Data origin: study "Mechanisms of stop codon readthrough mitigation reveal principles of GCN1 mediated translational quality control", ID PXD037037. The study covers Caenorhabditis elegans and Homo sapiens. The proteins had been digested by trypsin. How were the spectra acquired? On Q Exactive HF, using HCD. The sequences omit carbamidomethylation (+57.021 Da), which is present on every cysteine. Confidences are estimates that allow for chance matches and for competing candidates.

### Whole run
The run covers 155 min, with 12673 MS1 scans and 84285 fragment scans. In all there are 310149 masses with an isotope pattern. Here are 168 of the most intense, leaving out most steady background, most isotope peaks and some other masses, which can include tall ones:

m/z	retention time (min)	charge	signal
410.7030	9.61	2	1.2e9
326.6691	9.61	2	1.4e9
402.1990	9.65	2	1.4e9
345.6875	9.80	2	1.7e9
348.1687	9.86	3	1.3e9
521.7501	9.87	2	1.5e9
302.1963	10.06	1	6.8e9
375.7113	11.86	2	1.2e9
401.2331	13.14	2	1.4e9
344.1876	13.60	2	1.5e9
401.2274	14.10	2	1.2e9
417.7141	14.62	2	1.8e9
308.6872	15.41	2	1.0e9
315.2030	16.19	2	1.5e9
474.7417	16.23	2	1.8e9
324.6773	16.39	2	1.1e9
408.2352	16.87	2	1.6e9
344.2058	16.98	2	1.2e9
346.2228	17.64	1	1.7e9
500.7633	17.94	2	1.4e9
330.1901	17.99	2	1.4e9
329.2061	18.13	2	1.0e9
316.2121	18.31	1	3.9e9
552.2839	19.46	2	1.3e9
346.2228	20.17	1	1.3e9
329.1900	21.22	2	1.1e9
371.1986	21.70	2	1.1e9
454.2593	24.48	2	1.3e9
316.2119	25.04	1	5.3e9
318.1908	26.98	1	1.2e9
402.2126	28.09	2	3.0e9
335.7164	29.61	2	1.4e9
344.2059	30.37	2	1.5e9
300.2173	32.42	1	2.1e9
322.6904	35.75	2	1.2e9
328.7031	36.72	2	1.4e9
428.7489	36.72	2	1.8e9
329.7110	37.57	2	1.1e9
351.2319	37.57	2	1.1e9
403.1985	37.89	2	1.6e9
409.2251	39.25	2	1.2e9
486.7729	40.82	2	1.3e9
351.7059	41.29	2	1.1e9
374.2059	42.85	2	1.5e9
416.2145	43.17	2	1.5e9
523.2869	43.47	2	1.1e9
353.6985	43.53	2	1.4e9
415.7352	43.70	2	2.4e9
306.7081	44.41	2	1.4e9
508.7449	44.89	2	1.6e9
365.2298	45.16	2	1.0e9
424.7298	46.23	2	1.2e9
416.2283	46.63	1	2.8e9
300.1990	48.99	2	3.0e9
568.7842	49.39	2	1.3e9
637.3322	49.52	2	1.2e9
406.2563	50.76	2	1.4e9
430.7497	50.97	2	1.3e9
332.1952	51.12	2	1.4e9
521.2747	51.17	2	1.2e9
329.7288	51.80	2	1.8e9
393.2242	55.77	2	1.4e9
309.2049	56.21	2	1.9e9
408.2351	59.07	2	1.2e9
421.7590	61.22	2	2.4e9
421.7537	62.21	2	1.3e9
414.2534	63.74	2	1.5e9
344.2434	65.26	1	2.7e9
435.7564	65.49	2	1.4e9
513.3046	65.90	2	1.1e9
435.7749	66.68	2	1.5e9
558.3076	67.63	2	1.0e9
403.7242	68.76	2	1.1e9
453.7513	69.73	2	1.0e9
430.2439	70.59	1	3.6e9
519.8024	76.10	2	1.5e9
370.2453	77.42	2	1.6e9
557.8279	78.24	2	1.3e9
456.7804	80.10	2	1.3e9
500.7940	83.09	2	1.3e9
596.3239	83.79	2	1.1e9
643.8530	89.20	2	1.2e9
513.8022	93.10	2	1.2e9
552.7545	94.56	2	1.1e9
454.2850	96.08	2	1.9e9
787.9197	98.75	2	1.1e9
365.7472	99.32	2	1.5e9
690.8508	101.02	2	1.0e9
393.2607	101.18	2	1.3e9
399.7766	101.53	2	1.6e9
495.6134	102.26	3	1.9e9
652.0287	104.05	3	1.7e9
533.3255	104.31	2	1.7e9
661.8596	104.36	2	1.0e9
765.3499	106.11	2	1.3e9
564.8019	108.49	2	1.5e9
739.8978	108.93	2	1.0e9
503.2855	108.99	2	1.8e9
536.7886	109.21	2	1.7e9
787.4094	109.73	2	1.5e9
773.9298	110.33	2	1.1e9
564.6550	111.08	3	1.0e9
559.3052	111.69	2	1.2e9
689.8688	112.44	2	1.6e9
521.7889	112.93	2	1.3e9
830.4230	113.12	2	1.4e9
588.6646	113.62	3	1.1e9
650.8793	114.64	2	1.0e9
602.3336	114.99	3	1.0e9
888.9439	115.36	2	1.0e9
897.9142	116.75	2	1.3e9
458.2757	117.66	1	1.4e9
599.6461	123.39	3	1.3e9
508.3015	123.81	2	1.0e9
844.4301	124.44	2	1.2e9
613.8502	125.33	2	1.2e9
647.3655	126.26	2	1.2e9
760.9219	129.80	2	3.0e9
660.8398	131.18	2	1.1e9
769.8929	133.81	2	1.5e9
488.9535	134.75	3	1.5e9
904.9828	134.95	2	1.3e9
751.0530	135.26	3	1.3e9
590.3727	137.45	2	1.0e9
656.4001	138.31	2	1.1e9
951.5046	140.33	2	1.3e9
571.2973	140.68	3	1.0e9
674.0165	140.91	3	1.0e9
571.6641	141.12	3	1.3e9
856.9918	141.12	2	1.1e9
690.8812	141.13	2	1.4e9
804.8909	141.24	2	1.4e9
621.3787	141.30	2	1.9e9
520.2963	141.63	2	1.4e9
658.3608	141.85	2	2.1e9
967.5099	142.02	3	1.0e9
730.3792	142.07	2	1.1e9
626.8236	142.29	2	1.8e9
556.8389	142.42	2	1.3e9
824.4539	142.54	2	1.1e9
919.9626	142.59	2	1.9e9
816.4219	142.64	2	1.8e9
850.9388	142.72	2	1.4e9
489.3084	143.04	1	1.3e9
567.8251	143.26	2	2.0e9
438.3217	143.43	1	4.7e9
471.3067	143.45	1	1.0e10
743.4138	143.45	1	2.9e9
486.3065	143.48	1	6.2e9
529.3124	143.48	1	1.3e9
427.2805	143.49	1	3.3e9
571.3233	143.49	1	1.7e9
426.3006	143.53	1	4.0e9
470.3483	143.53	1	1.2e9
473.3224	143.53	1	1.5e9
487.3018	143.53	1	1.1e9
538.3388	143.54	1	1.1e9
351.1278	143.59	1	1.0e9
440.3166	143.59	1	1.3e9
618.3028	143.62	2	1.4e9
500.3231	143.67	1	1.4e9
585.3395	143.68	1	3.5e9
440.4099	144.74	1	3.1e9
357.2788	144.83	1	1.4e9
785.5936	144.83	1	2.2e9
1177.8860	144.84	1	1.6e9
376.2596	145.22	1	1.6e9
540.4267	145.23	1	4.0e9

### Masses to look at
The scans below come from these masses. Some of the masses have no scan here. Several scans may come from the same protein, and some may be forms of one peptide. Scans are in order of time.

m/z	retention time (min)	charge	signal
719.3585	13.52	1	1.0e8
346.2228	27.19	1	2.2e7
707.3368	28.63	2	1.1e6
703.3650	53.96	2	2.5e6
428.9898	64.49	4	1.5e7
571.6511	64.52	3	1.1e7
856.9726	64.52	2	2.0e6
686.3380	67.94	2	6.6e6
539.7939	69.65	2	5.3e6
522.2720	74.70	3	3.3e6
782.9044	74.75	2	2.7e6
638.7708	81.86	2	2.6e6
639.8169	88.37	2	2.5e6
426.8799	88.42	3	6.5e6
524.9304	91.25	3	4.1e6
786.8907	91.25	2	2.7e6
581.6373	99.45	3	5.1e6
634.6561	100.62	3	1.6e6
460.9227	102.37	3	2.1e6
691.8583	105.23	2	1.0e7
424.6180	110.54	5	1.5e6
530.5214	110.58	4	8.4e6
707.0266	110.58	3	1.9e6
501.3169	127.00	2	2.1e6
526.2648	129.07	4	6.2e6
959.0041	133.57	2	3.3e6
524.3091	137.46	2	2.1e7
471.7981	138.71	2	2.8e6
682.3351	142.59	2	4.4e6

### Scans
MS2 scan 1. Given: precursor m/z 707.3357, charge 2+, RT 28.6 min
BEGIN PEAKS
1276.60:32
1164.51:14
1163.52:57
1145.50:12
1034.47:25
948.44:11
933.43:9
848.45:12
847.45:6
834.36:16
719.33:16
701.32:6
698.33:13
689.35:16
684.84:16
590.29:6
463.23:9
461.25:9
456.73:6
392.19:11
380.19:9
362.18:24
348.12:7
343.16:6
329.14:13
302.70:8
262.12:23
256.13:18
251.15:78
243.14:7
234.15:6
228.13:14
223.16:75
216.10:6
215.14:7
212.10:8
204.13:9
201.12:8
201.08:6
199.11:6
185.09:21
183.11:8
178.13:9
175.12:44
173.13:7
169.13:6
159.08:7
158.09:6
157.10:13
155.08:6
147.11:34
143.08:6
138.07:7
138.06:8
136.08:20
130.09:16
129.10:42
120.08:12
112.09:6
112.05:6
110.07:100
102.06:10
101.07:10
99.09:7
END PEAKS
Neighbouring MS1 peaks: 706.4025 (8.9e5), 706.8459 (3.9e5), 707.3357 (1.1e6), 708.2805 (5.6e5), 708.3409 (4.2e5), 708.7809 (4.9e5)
First choice: HLETVDEEAQSR (confidence 0.99)
Labelled peaks:
  101.07 immonium Q
  102.06 immonium E
  110.07 immonium H
  112.09 immonium R-NH3
  158.09 y1-NH3
  173.13 internal TV-CO
  175.12 y1
  183.11 internal TV-H2O
  201.08 internal EA
  201.12 internal TV
  215.14 internal LE-CO
  216.10 internal QS
  223.16 a2
  243.14 internal LE
  251.15 b2
  329.14 internal EAQ
  362.18 b3-H2O
  380.19 b3
  461.25 y4
  463.23 b4-H2O
  590.29 y5
  698.33 precursor-H2O++
  701.32 y6-H2O
  719.33 y6
  834.36 y7
  933.43 y8
  1034.47 y9
  1145.50 y10-H2O
  1163.52 y10
  1276.60 y11

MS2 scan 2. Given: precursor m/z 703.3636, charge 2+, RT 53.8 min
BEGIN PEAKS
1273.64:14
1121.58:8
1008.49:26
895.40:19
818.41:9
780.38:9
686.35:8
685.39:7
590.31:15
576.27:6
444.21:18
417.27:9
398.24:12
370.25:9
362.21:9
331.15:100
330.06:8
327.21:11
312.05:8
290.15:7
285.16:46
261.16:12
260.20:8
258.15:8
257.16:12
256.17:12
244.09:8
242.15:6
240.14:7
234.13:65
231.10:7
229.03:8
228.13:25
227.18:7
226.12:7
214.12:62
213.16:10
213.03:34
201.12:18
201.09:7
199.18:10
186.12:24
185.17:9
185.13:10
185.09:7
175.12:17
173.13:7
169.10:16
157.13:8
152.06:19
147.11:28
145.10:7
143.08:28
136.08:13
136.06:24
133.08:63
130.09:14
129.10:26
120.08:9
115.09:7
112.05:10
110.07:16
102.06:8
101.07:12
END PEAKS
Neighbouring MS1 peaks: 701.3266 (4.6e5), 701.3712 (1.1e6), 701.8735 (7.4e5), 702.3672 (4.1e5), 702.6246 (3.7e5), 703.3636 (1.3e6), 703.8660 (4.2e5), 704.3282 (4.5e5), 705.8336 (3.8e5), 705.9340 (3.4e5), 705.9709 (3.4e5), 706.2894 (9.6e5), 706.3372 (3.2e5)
First choice: AAAAIIDSTTETNK (confidence 0.99)
Labelled peaks:
  102.06 immonium E
  115.09 a2
  129.10 y1-H2O
  130.09 y1-NH3
  143.08 b2
  147.11 y1
  186.12 a3
  214.12 b3
  256.17 internal AAI
  257.16 a4
  261.16 y2
  285.16 b4
  327.21 internal AAAI
  362.21 y3
  370.25 a5
  398.24 b5
  780.38 y7
  895.40 y8
  1008.49 y9
  1121.58 y10

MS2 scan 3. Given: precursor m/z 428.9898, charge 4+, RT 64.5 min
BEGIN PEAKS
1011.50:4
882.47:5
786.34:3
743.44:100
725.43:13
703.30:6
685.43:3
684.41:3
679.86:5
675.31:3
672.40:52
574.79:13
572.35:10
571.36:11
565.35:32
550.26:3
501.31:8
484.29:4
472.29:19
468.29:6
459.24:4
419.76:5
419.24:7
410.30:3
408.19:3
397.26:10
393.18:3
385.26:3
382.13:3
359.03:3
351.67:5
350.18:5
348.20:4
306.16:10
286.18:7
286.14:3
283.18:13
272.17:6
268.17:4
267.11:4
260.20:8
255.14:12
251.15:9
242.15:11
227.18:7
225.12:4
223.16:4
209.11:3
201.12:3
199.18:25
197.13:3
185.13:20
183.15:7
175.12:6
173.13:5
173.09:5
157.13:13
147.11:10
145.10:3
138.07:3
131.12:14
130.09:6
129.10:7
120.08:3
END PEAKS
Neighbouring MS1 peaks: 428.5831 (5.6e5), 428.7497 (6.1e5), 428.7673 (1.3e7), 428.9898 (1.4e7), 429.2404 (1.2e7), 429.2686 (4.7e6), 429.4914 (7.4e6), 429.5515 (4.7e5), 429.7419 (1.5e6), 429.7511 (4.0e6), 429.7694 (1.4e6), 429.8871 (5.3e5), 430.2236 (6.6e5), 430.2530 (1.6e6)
First choice: ILQPIHEDTTPAHLK (confidence 0.99)
Labelled peaks:
  129.10 y1-H2O
  130.09 y1-NH3
  147.11 y1
  199.18 a2
  227.18 b2
  260.20 y2
  283.18 y5++
  306.16 internal PAH
  348.20 internal PIH
  382.13 internal HED
  397.26 y3
  419.24 internal PAHL
  468.29 y4
  565.35 y5
  679.86 y12++
  882.47 y8
  1011.50 y9

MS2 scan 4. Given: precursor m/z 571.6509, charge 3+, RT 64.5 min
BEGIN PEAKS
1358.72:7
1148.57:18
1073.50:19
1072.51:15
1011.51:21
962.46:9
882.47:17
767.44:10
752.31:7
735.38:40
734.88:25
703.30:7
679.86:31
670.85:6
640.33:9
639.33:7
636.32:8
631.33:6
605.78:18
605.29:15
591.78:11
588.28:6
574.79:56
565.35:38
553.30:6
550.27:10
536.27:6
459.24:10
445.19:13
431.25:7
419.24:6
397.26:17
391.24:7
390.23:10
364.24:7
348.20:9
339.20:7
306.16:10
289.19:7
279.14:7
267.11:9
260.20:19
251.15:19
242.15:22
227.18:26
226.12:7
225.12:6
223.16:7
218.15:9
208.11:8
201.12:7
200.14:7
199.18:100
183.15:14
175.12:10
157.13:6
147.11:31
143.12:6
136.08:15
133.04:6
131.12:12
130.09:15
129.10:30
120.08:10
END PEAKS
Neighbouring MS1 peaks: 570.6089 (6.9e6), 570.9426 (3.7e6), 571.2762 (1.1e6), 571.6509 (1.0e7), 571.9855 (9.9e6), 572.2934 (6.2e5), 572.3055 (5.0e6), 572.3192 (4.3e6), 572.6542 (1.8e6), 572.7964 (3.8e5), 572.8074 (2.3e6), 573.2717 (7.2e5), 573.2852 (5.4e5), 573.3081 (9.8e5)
Same neutral mass as scan 3, at another charge and at about the same time. The peaks in common include scan 3's b2, y1, y2, y3, y5, y8, y9 and y12++.
First choice: ILQPIHEDTTPAHLK (confidence 0.99)
Labelled peaks:
  129.10 y1-H2O
  130.09 y1-NH3
  147.11 y1
  199.18 a2
  223.16 internal IH-CO
  226.12 internal QP
  227.18 b2
  242.15 internal LQ
  251.15 internal IH
  260.20 y2
  267.11 internal HE
  306.16 internal PAH
  339.20 internal LQP
  348.20 internal PIH
  397.26 y3
  419.24 internal PAHL
  565.35 y5
  574.79 y10++
  631.33 y11++
  670.85 y12-H2O++
  679.86 y12++
  734.88 y13-H2O++
  735.38 y13-NH3++
  767.44 y7
  882.47 y8
  1011.51 y9
  1148.57 y10
  1358.72 y12
Probable second peptide in the scan: LLHM(+15.99)AGIEDCYTAAK (3+, m/z 570.27): y2 218.15, y3 289.19, b3 364.24, y4 390.23, y5 553.30, b6 639.33

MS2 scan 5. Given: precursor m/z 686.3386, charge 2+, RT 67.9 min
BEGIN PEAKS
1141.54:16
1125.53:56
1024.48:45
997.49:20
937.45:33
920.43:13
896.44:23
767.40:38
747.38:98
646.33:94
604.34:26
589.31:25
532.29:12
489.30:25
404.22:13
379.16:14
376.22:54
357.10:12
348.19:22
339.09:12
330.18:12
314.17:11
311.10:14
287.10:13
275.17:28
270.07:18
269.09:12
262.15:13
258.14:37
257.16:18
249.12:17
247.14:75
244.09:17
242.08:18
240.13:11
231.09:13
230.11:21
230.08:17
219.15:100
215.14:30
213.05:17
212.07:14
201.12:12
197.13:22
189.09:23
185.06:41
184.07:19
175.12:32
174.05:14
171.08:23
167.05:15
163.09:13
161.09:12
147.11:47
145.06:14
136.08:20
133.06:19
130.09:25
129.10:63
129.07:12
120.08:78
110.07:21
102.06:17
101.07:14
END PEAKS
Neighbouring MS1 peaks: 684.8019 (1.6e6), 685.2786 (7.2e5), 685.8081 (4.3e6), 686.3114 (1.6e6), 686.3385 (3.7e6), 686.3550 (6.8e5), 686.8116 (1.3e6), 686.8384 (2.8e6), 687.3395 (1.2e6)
First choice: no confident match

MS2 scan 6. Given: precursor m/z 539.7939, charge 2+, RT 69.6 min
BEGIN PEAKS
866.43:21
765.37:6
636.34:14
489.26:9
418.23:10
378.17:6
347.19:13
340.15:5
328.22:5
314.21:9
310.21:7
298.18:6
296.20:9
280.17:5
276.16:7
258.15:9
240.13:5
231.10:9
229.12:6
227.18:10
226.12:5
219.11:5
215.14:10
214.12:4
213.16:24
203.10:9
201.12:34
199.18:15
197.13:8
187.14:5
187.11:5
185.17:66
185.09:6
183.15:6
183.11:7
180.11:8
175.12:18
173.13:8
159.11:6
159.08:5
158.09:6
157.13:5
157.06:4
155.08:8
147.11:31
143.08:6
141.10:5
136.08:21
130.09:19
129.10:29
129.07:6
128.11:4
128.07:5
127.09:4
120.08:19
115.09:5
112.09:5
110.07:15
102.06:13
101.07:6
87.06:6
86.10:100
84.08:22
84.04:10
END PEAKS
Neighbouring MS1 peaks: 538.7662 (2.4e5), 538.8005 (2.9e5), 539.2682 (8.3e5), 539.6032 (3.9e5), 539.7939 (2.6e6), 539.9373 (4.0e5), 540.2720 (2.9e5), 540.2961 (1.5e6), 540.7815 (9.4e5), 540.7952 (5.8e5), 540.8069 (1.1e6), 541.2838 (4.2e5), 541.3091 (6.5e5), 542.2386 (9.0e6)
First choice: VLTEFAAAEK (confidence 0.99)
Labelled peaks:
  84.04 immonium E-H2O
  84.08 immonium K-NH3
  86.10 immonium L/I
  102.06 immonium E
  115.09 internal AA-CO
  120.08 immonium F
  129.10 y1-H2O
  130.09 y1-NH3
  143.08 internal AA
  147.11 y1
  185.17 a2
  187.14 internal LT-CO
  197.13 internal LT-H2O
  203.10 internal TE-CO
  213.16 b2
  214.12 internal AAA
  215.14 internal LT
  219.11 internal FA
  231.10 internal TE
  258.15 y2-H2O
  276.16 y2
  296.20 b3-H2O
  314.21 b3
  347.19 y3
  378.17 internal TEF
  418.23 y4
  489.26 y5
  636.34 y6
  765.37 y7
  866.43 y8

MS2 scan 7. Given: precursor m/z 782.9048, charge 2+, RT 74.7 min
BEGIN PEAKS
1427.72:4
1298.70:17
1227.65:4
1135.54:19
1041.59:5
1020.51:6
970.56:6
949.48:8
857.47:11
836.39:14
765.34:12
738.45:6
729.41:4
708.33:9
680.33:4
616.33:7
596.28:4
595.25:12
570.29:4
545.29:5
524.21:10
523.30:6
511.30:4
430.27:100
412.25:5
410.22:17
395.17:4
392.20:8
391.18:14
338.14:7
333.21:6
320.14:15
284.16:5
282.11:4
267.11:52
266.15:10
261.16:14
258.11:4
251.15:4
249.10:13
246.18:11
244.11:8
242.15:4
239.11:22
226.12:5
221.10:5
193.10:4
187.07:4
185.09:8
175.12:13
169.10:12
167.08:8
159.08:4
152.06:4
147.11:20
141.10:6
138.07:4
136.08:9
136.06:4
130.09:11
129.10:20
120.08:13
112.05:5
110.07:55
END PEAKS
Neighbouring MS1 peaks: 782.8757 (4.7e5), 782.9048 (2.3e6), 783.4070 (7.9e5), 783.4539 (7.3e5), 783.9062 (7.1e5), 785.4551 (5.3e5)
First choice: HEAGEALGAIADPSVK (confidence 0.99)
Labelled peaks:
  110.07 immonium H
  129.10 y1-H2O
  130.09 y1-NH3
  147.11 y1
  159.08 internal GE-CO
  167.08 internal PS-H2O
  185.09 internal PS
  187.07 internal GE
  239.11 a2
  242.15 internal ALG
  246.18 y2
  249.10 b2-H2O
  258.11 internal EAG
  266.15 internal PSV-H2O
  267.11 b2
  284.16 internal PSV
  320.14 b3-H2O
  333.21 y3
  338.14 b3
  395.17 b4
  412.25 y4-H2O
  430.27 y4
  524.21 b5
  545.29 y5
  595.25 b6
  616.33 y6
  680.33 a7
  708.33 b7
  729.41 y7
  765.34 b8
  836.39 b9
  857.47 y9
  949.48 b10
  970.56 y10
  1020.51 b11
  1041.59 y11
  1135.54 b12
  1227.65 y13
  1298.70 y14
  1427.72 y15

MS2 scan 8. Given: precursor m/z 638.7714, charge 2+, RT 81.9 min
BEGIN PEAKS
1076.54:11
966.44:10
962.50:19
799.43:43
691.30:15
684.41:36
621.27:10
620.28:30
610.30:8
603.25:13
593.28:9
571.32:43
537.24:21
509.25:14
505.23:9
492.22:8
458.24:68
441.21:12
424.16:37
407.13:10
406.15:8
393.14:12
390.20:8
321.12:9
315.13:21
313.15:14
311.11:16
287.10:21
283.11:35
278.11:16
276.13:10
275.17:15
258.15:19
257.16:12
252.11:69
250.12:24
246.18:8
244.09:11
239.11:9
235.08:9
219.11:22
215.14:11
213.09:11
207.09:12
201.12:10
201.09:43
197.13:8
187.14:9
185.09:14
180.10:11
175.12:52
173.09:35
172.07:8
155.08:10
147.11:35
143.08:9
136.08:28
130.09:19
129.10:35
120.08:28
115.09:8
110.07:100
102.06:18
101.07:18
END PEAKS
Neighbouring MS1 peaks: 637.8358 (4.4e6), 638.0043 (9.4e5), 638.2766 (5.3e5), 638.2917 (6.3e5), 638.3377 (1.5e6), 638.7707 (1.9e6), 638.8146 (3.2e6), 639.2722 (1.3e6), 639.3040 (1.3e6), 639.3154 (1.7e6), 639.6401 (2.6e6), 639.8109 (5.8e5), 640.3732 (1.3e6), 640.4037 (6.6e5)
First choice: M(+15.99)YFQWDDQK (confidence 0.99)
Labelled peaks:
  101.07 immonium Q
  120.08 immonium F
  129.10 y1-H2O
  130.09 y1-NH3
  136.08 immonium Y
  147.11 y1
  257.16 y2-H2O
  258.15 y2-NH3
  275.17 y2
  283.11 a2
  311.11 b2
  390.20 y3
  505.23 y4
  691.30 y5
  966.44 y7

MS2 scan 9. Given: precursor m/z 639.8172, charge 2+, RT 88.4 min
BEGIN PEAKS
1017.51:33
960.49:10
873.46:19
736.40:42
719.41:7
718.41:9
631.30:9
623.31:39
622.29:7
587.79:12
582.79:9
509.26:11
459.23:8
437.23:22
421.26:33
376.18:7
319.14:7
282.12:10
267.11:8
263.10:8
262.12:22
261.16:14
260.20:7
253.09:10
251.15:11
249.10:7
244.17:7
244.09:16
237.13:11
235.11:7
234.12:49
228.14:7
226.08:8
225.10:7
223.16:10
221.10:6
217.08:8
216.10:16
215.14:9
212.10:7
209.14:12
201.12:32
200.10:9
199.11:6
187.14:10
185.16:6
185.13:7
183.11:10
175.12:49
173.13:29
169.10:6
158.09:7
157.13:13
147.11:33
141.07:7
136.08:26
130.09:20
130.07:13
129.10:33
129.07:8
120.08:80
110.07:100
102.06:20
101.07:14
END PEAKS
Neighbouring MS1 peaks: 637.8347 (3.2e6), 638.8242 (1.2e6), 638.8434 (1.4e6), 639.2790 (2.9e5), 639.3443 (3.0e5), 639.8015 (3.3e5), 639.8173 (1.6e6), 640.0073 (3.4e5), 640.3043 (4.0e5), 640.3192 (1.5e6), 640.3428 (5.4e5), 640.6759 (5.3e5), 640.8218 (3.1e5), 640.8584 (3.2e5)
First choice: NFGSHLSDFVR (confidence 0.99)
Labelled peaks:
  110.07 immonium H
  120.08 immonium F
  158.09 y1-NH3
  173.13 internal LS-CO
  175.12 y1
  183.11 internal LS-H2O
  201.12 internal LS
  223.16 internal HL-CO
  225.10 internal SH
  234.12 a2
  251.15 internal HL
  262.12 b2
  282.12 internal GSH
  319.14 b3
  421.26 y3
  437.23 y7++
  509.26 y9++
  582.79 y10++
  623.31 y5
  631.30 precursor-NH3++
  736.40 y6
  873.46 y7
  960.49 y8
  1017.51 y9

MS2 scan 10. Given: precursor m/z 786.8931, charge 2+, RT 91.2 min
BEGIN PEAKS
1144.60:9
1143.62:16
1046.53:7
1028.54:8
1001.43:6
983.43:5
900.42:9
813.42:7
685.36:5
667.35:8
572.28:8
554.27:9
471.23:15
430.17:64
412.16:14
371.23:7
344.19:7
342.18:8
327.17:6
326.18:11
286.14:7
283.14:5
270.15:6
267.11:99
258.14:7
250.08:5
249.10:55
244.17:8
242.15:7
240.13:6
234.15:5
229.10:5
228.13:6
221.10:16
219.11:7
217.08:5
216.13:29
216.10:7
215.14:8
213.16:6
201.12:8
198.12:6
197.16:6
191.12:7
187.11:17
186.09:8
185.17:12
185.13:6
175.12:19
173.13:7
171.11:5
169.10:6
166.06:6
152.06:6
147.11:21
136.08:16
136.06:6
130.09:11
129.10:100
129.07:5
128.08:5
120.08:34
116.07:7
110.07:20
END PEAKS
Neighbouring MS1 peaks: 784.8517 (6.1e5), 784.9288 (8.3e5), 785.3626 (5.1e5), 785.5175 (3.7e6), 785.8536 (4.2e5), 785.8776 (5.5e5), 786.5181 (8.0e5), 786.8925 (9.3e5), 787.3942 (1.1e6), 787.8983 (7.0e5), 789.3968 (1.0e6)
First choice: EHYPMLETLQSKP (confidence 0.90)
Labelled peaks:
  110.07 immonium H
  116.07 y1
  136.08 immonium Y
  244.17 y2
  249.10 b2-H2O
  267.11 b2
  342.18 internal PML
  412.16 b3-H2O
  430.17 b3
  471.23 internal PMLE
  572.28 internal PMLET
  685.36 internal PMLETL
  983.43 b8-H2O
  1001.43 b8
  1028.54 y9-H2O

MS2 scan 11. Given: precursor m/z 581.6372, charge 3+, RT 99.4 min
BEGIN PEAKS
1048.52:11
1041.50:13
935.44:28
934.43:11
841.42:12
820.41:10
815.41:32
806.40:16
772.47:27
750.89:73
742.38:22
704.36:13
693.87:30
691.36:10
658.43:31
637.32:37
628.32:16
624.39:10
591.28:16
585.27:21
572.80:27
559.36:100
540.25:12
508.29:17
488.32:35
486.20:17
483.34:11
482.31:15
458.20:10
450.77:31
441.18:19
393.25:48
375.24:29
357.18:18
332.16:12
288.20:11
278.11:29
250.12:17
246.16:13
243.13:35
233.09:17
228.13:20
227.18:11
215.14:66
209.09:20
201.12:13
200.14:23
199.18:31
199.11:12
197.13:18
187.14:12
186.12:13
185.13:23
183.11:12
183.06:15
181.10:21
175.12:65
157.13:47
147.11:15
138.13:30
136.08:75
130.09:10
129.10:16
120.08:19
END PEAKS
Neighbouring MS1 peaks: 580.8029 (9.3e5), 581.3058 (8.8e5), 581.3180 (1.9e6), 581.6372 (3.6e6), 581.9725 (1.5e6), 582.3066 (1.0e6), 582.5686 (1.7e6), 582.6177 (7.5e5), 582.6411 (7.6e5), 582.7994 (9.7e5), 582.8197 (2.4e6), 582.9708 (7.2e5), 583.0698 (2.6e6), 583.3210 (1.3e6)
First choice: LENLEEDDLEVIRR (confidence 0.99)
Labelled peaks:
  175.12 y1
  215.14 a2
  243.13 b2
  357.18 b3
  393.25 y6++
  450.77 y7++
  508.29 y8++
  572.80 y9++
  628.32 y10-H2O++
  637.32 y10++
  693.87 y11++
  742.38 y12-NH3++
  750.89 y12++
  806.40 y13-H2O++
  815.41 y13++

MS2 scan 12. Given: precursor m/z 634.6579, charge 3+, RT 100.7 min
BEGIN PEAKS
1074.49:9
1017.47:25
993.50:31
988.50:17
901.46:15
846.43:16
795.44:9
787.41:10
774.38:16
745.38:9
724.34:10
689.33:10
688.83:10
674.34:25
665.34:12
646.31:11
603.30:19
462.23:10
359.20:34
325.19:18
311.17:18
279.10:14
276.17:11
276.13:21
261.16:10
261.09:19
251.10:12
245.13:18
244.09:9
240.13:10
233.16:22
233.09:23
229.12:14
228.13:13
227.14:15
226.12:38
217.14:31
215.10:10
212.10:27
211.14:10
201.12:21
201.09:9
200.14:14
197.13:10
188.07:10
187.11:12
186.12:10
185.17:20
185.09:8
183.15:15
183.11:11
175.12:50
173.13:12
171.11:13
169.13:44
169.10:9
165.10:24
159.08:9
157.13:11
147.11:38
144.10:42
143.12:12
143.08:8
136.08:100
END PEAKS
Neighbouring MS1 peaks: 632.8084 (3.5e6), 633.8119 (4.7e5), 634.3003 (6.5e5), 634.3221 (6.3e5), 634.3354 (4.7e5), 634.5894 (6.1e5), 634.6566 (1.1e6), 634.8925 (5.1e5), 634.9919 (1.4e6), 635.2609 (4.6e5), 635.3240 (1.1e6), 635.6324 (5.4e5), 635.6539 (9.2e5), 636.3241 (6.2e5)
First choice: PQVLSEM(+15.99)ISNLAYQHR (confidence 0.99)
Labelled peaks:
  136.08 immonium Y
  175.12 y1
  226.12 b2
  325.19 b3
  603.30 y4
  674.34 y5
  689.33 y11++
  724.34 y12-NH3++
  787.41 y6
  901.46 y7
  988.50 y8

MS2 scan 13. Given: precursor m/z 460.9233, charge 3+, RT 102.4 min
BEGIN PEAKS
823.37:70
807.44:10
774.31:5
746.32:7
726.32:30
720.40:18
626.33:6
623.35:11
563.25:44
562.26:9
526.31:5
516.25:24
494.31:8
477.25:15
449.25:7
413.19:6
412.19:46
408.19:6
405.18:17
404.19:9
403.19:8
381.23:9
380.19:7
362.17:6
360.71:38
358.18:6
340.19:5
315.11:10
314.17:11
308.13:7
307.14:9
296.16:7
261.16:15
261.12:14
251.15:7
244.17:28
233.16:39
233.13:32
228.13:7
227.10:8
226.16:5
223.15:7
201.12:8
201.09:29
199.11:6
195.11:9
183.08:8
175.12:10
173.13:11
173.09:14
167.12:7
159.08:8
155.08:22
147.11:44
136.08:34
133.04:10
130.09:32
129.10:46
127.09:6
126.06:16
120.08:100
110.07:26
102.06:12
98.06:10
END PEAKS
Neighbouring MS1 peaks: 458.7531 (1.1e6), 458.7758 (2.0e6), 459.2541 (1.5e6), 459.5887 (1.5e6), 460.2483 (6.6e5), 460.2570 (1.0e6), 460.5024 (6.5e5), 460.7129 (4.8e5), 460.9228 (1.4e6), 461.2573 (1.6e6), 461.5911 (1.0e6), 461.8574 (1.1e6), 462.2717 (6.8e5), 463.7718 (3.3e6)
First choice: EALFLSPELHPK (confidence 0.99)
Labelled peaks:
  102.06 a1
  110.07 immonium H
  120.08 immonium F
  129.10 y1-H2O
  130.09 y1-NH3
  147.11 y1
  173.09 a2
  183.08 b2-H2O
  201.09 b2
  226.16 y2-H2O
  244.17 y2
  296.16 b3-H2O
  314.17 b3
  340.19 internal PEL
  360.71 y6++
  380.19 internal ELH
  381.23 y3
  477.25 internal PELH
  494.31 y4
  623.35 y5
  720.40 y6
  807.44 y7

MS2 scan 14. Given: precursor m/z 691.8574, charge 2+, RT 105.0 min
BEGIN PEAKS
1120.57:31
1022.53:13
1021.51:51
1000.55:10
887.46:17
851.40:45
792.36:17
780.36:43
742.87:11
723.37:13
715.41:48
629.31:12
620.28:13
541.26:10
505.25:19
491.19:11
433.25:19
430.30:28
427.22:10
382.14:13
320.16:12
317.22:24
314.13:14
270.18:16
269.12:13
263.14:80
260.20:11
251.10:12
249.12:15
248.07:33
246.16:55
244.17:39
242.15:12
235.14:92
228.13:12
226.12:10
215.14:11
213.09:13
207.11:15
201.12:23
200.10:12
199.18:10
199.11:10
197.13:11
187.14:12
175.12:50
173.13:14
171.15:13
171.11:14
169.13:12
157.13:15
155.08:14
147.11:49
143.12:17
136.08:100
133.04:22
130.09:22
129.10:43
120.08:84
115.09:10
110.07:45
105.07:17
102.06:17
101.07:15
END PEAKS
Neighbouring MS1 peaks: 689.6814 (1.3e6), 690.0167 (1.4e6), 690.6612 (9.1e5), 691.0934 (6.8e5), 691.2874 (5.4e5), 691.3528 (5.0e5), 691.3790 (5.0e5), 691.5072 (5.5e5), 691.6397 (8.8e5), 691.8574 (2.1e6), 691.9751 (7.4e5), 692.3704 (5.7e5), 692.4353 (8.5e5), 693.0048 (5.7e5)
First choice: VYVGLAGFQSDAR (confidence 0.99)
Labelled peaks:
  101.07 immonium Q
  120.08 immonium F
  136.08 immonium Y
  143.12 internal GL-CO
  171.11 internal GL
  175.12 y1
  235.14 a2
  242.15 internal GLA
  246.16 y2
  263.14 b2
  270.18 internal VGL
  320.16 internal YVG
  433.25 internal YVGL
  780.36 y7
  851.40 y8
  1021.51 y10
  1022.53 b10
  1120.57 y11

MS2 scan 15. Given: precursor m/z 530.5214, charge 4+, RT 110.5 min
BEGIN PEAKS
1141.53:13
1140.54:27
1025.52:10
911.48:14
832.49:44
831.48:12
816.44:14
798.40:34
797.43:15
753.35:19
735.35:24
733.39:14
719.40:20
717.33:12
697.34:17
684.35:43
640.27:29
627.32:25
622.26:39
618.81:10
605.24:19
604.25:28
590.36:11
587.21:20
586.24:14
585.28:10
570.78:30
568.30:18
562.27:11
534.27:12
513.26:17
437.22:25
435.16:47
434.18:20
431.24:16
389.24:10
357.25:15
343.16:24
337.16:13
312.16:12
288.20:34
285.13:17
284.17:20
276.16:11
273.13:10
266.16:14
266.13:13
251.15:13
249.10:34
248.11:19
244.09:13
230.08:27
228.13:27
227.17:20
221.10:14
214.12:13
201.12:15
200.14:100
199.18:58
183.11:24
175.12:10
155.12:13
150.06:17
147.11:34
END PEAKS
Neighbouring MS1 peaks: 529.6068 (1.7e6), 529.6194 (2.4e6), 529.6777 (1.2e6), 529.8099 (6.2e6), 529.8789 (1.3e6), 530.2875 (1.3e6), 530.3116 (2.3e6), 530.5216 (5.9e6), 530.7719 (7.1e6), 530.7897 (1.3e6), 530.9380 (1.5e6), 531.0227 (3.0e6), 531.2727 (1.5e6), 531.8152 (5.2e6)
First choice: QHADSTIIIDNLTEHFHK (confidence 0.99)
Labelled peaks:
  147.11 y1
  248.11 b2-H2O
  249.10 b2-NH3
  266.13 b2
  266.16 y2-H2O
  284.17 y2
  337.16 b3
  343.16 internal IDN
  431.24 y3
  434.18 b4-H2O
  435.16 b4-NH3
  513.26 y8++
  562.27 y9-NH3++
  568.30 y4
  570.78 y9++
  622.26 b6-H2O
  627.32 y10++
  640.27 b6
  697.34 y5
  735.35 b7-H2O
  753.35 b7
  798.40 y6
  911.48 y7
  1025.52 y8
  1140.54 y9

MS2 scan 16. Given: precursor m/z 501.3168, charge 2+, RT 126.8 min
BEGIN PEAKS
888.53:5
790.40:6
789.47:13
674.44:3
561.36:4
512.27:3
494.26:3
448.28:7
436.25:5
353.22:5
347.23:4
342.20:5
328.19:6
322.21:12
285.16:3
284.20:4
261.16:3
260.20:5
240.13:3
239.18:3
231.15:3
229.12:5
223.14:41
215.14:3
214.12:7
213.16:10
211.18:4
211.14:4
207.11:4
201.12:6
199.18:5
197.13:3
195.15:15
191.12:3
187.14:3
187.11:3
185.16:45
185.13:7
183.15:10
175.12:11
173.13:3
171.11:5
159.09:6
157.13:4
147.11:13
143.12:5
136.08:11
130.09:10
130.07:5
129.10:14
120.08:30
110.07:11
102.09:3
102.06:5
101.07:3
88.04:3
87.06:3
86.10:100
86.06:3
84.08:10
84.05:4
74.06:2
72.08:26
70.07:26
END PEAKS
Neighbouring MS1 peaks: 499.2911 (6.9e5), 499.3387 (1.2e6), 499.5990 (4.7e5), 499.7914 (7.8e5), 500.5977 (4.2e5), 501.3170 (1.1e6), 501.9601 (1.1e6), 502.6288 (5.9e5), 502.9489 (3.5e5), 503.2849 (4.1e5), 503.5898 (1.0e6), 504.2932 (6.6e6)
First choice: IVDILTSLK (confidence 0.99)
Labelled peaks:
  72.08 immonium V
  74.06 immonium T
  84.08 immonium K-NH3
  86.10 immonium L/I
  88.04 immonium D
  129.10 y1-H2O
  130.09 y1-NH3
  147.11 y1
  173.13 internal SL-CO
  185.16 a2
  187.14 internal LT-CO
  195.15 b2-H2O
  197.13 internal LT-H2O
  201.12 internal SL
  213.16 b2
  215.14 internal LT
  229.12 internal DI
  260.20 y2
  328.19 b3
  347.23 y3
  436.25 y8-NH3++
  448.28 y4
  561.36 y5
  674.44 y6
  789.47 y7
  888.53 y8

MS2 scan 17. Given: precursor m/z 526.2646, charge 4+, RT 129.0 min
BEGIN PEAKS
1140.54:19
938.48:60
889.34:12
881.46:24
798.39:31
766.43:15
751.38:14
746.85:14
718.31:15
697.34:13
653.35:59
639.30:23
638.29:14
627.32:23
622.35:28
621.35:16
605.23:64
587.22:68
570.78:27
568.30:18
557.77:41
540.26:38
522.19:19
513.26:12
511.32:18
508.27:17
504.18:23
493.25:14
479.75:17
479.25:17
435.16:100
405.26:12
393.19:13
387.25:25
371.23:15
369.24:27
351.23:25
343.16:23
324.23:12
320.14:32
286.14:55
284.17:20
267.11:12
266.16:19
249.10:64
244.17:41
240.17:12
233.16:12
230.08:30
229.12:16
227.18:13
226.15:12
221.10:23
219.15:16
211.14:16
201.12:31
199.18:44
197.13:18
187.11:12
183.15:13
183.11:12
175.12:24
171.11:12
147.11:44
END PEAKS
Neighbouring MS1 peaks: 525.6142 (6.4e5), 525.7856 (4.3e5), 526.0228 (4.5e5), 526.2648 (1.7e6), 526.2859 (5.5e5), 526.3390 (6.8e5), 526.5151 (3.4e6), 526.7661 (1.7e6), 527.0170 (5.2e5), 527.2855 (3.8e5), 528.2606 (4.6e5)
Against scan 15, this peptide measures about 17.03 Da lighter. The peaks in common include scan 15's y2, y4, y5, y6, y8++, y9, y9++ and y10++. Moved by the same mass: that scan's b2 to 249.10, b3 to 320.14.
First choice: (-17.03)-QHADSTIIIDNLTEHFHK (confidence 0.99)
Labelled peaks:
  147.11 y1
  221.10 a2
  249.10 b2
  266.16 y2-H2O
  284.17 y2
  320.14 b3
  343.16 internal IDN
  435.16 b4
  504.18 b5-H2O
  513.26 y8++
  522.19 b5
  568.30 y4
  570.78 y9++
  605.23 b6-H2O
  627.32 y10++
  697.34 y5
  718.31 b7-H2O
  798.39 y6
  1140.54 y9

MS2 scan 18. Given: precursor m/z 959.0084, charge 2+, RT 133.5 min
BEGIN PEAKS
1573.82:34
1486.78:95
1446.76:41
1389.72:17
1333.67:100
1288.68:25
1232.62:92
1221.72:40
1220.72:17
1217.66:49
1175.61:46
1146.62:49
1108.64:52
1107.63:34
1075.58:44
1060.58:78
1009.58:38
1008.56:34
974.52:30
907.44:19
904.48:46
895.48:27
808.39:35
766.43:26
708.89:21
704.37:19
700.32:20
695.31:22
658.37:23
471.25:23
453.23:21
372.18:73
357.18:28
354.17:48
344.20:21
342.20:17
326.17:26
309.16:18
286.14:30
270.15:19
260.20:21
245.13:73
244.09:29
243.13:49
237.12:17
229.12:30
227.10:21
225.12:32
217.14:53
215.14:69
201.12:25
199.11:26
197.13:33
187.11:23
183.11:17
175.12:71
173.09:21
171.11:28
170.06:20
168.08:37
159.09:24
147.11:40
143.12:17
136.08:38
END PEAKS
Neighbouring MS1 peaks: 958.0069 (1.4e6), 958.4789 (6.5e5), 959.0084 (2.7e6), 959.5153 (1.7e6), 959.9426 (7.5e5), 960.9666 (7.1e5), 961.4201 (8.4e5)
First choice: MLVSPTAAATSIEQQTIR (confidence 0.99)
Labelled peaks:
  175.12 y1
  217.14 a2
  245.13 b2
  270.15 internal PTA
  286.14 internal SPT
  344.20 b3
  357.18 internal SPTA
  974.52 y8
  1075.58 y9
  1146.62 y10
  1217.66 y11
  1288.68 y12
  1389.72 y13
  1486.78 y14
  1573.82 y15

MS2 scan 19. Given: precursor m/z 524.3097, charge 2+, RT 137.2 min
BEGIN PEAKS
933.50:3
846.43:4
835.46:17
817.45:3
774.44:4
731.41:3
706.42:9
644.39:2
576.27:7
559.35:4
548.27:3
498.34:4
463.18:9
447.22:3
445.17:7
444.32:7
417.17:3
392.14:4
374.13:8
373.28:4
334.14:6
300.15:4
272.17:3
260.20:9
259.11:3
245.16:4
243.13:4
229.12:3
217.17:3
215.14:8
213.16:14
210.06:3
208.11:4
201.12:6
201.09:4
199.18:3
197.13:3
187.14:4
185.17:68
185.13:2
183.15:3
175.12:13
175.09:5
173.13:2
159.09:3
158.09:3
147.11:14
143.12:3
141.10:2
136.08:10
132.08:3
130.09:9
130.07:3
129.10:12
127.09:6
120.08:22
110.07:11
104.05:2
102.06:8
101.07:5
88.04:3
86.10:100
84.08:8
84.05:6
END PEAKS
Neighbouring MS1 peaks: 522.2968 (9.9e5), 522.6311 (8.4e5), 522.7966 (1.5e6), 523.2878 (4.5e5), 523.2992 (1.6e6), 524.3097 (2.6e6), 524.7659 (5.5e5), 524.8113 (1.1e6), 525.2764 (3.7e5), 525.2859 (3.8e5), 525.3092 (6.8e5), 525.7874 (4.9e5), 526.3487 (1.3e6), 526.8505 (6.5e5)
First choice: VIEFDALLK (confidence 0.99)
Labelled peaks:
  84.05 immonium E-H2O
  84.08 immonium K-NH3
  86.10 immonium L/I
  88.04 immonium D
  102.06 immonium E
  120.08 immonium F
  129.10 y1-H2O
  130.09 y1-NH3
  147.11 y1
  185.13 internal AL
  185.17 a2
  213.16 b2
  215.14 internal IE-CO
  243.13 internal IE
  260.20 y2
  300.15 internal DAL
  334.14 internal FDA
  373.28 y3
  392.14 internal EFD
  444.32 y4
  463.18 internal EFDA
  559.35 y5
  706.42 y6
  817.45 y7-H2O
  835.46 y7

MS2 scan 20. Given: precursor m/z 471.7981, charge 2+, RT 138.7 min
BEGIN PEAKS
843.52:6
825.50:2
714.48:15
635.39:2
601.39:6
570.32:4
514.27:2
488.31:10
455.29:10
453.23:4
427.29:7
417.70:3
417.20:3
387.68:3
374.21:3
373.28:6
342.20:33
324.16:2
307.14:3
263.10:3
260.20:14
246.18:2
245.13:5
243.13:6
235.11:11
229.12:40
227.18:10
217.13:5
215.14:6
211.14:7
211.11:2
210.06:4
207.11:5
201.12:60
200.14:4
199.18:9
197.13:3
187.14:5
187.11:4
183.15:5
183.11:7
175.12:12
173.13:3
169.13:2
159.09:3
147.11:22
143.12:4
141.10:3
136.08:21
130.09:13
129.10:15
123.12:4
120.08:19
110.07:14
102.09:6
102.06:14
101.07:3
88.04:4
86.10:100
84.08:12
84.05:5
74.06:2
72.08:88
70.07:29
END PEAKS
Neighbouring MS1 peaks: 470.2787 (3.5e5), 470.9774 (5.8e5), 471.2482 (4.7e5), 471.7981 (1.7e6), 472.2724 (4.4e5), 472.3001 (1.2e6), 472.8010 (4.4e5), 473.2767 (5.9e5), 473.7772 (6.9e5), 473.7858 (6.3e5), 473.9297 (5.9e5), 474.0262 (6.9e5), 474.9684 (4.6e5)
First choice: VELIDILK (confidence 0.99)
Labelled peaks:
  72.08 immonium V
  84.05 immonium E-H2O
  84.08 immonium K-NH3
  86.10 immonium L/I
  88.04 immonium D
  102.06 immonium E
  129.10 y1-H2O
  130.09 y1-NH3
  147.11 y1
  199.18 internal LI-CO
  201.12 a2
  211.11 b2-H2O
  215.14 internal EL-CO
  227.18 internal LI
  229.12 b2
  243.13 internal EL
  260.20 y2
  342.20 b3
  373.28 y3
  427.29 a4
  455.29 b4
  488.31 y4
  601.39 y5
  714.48 y6
  843.52 y7

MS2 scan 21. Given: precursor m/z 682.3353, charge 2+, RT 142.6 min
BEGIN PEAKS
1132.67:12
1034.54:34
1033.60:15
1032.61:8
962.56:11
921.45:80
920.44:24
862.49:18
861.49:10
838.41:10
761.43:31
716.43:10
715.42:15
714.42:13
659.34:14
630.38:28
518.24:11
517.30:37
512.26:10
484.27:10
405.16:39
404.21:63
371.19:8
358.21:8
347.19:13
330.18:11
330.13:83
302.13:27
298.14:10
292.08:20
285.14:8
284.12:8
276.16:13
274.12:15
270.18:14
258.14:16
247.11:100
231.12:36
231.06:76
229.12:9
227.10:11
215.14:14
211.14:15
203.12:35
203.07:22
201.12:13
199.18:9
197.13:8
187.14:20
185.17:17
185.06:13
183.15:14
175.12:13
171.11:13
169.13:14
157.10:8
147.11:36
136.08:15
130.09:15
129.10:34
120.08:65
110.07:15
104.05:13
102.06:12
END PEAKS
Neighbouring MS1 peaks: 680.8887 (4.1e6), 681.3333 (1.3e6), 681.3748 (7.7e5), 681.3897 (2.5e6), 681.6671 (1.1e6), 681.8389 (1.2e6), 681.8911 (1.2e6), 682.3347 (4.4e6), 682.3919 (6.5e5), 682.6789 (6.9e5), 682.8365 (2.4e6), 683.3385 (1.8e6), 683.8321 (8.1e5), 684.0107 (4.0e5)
First choice: DDVICMLLGAEK (confidence 0.99)
Labelled peaks:
  102.06 immonium E
  104.05 immonium M
  129.10 y1-H2O
  130.09 y1-NH3
  147.11 y1
  171.11 internal LG
  203.07 a2
  231.06 b2
  258.14 y2-H2O
  274.12 internal IC
  276.16 y2
  292.08 internal CM
  302.13 a3
  330.13 b3
  347.19 y3
  358.21 internal MLL
  371.19 internal LGAE
  404.21 y4
  405.16 internal ICM
  517.30 y5
  630.38 y6
  761.43 y7
  921.45 y8
  1034.54 y9

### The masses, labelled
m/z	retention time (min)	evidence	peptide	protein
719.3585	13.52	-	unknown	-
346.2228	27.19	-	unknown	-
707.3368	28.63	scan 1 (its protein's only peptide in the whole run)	HLETVDEEAQSR	Dolichyl-phosphate-mannose--protein mannosyltransferase (Q9N304) (rests on one peptide)
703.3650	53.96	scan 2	AAAAIIDSTTETNK	cyp-29a2
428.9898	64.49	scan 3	ILQPIHEDTTPAHLK	K Homology domain-containing protein (Q8MXD9)
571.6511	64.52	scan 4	ILQPIHEDTTPAHLK	K Homology domain-containing protein (Q8MXD9)
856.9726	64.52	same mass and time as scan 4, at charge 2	ILQPIHEDTTPAHLK	K Homology domain-containing protein (Q8MXD9)
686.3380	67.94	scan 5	unknown	-
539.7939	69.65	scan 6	VLTEFAAAEK	bckd-1A
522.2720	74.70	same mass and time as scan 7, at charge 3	HEAGEALGAIADPSVK	dohh-1
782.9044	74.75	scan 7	HEAGEALGAIADPSVK	dohh-1
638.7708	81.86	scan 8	M(+15.99)YFQWDDQK	sft-4
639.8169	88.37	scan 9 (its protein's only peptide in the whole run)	NFGSHLSDFVR	tsp-9 (rests on one peptide)
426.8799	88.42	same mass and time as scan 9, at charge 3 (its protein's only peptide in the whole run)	NFGSHLSDFVR	tsp-9 (rests on one peptide)
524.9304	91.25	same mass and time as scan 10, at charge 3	EHYPMLETLQSKP	bckd-1A
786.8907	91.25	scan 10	EHYPMLETLQSKP	bckd-1A
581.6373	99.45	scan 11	LENLEEDDLEVIRR	txdc-9
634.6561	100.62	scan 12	PQVLSEM(+15.99)ISNLAYQHR	pbs-3
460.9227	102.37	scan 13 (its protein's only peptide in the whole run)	EALFLSPELHPK	C11D2.4 (rests on one peptide)
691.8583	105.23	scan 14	VYVGLAGFQSDAR	pbs-3
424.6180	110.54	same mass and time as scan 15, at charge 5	QHADSTIIIDNLTEHFHK	faxc-1
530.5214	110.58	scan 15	QHADSTIIIDNLTEHFHK	faxc-1
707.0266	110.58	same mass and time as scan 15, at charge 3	QHADSTIIIDNLTEHFHK	faxc-1
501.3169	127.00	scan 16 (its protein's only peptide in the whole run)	IVDILTSLK	dus-2 (rests on one peptide)
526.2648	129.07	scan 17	(-17.03)-QHADSTIIIDNLTEHFHK	faxc-1
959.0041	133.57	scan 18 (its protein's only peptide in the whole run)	MLVSPTAAATSIEQQTIR	ctg-1 (rests on one peptide)
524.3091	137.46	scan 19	VIEFDALLK	psme-3
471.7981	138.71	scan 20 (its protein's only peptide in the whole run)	VELIDILK	parp-1 (rests on one peptide)
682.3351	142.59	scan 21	DDVICMLLGAEK	EF-hand domain-containing protein (P91423)

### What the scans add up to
- Scans 6 and 10: 2 peptides of 2-oxoisovalerate dehydrogenase subunit alpha, mitochondrial (bckd-1A, O45924). These scans cover residues 373-382 and 419-431 of its 431 residues.
- Scans 12 and 14: 2 peptides of Proteasome subunit beta type-3 (pbs-3, Q23237). These scans cover residues 49-61 and 84-99 of its 204 residues.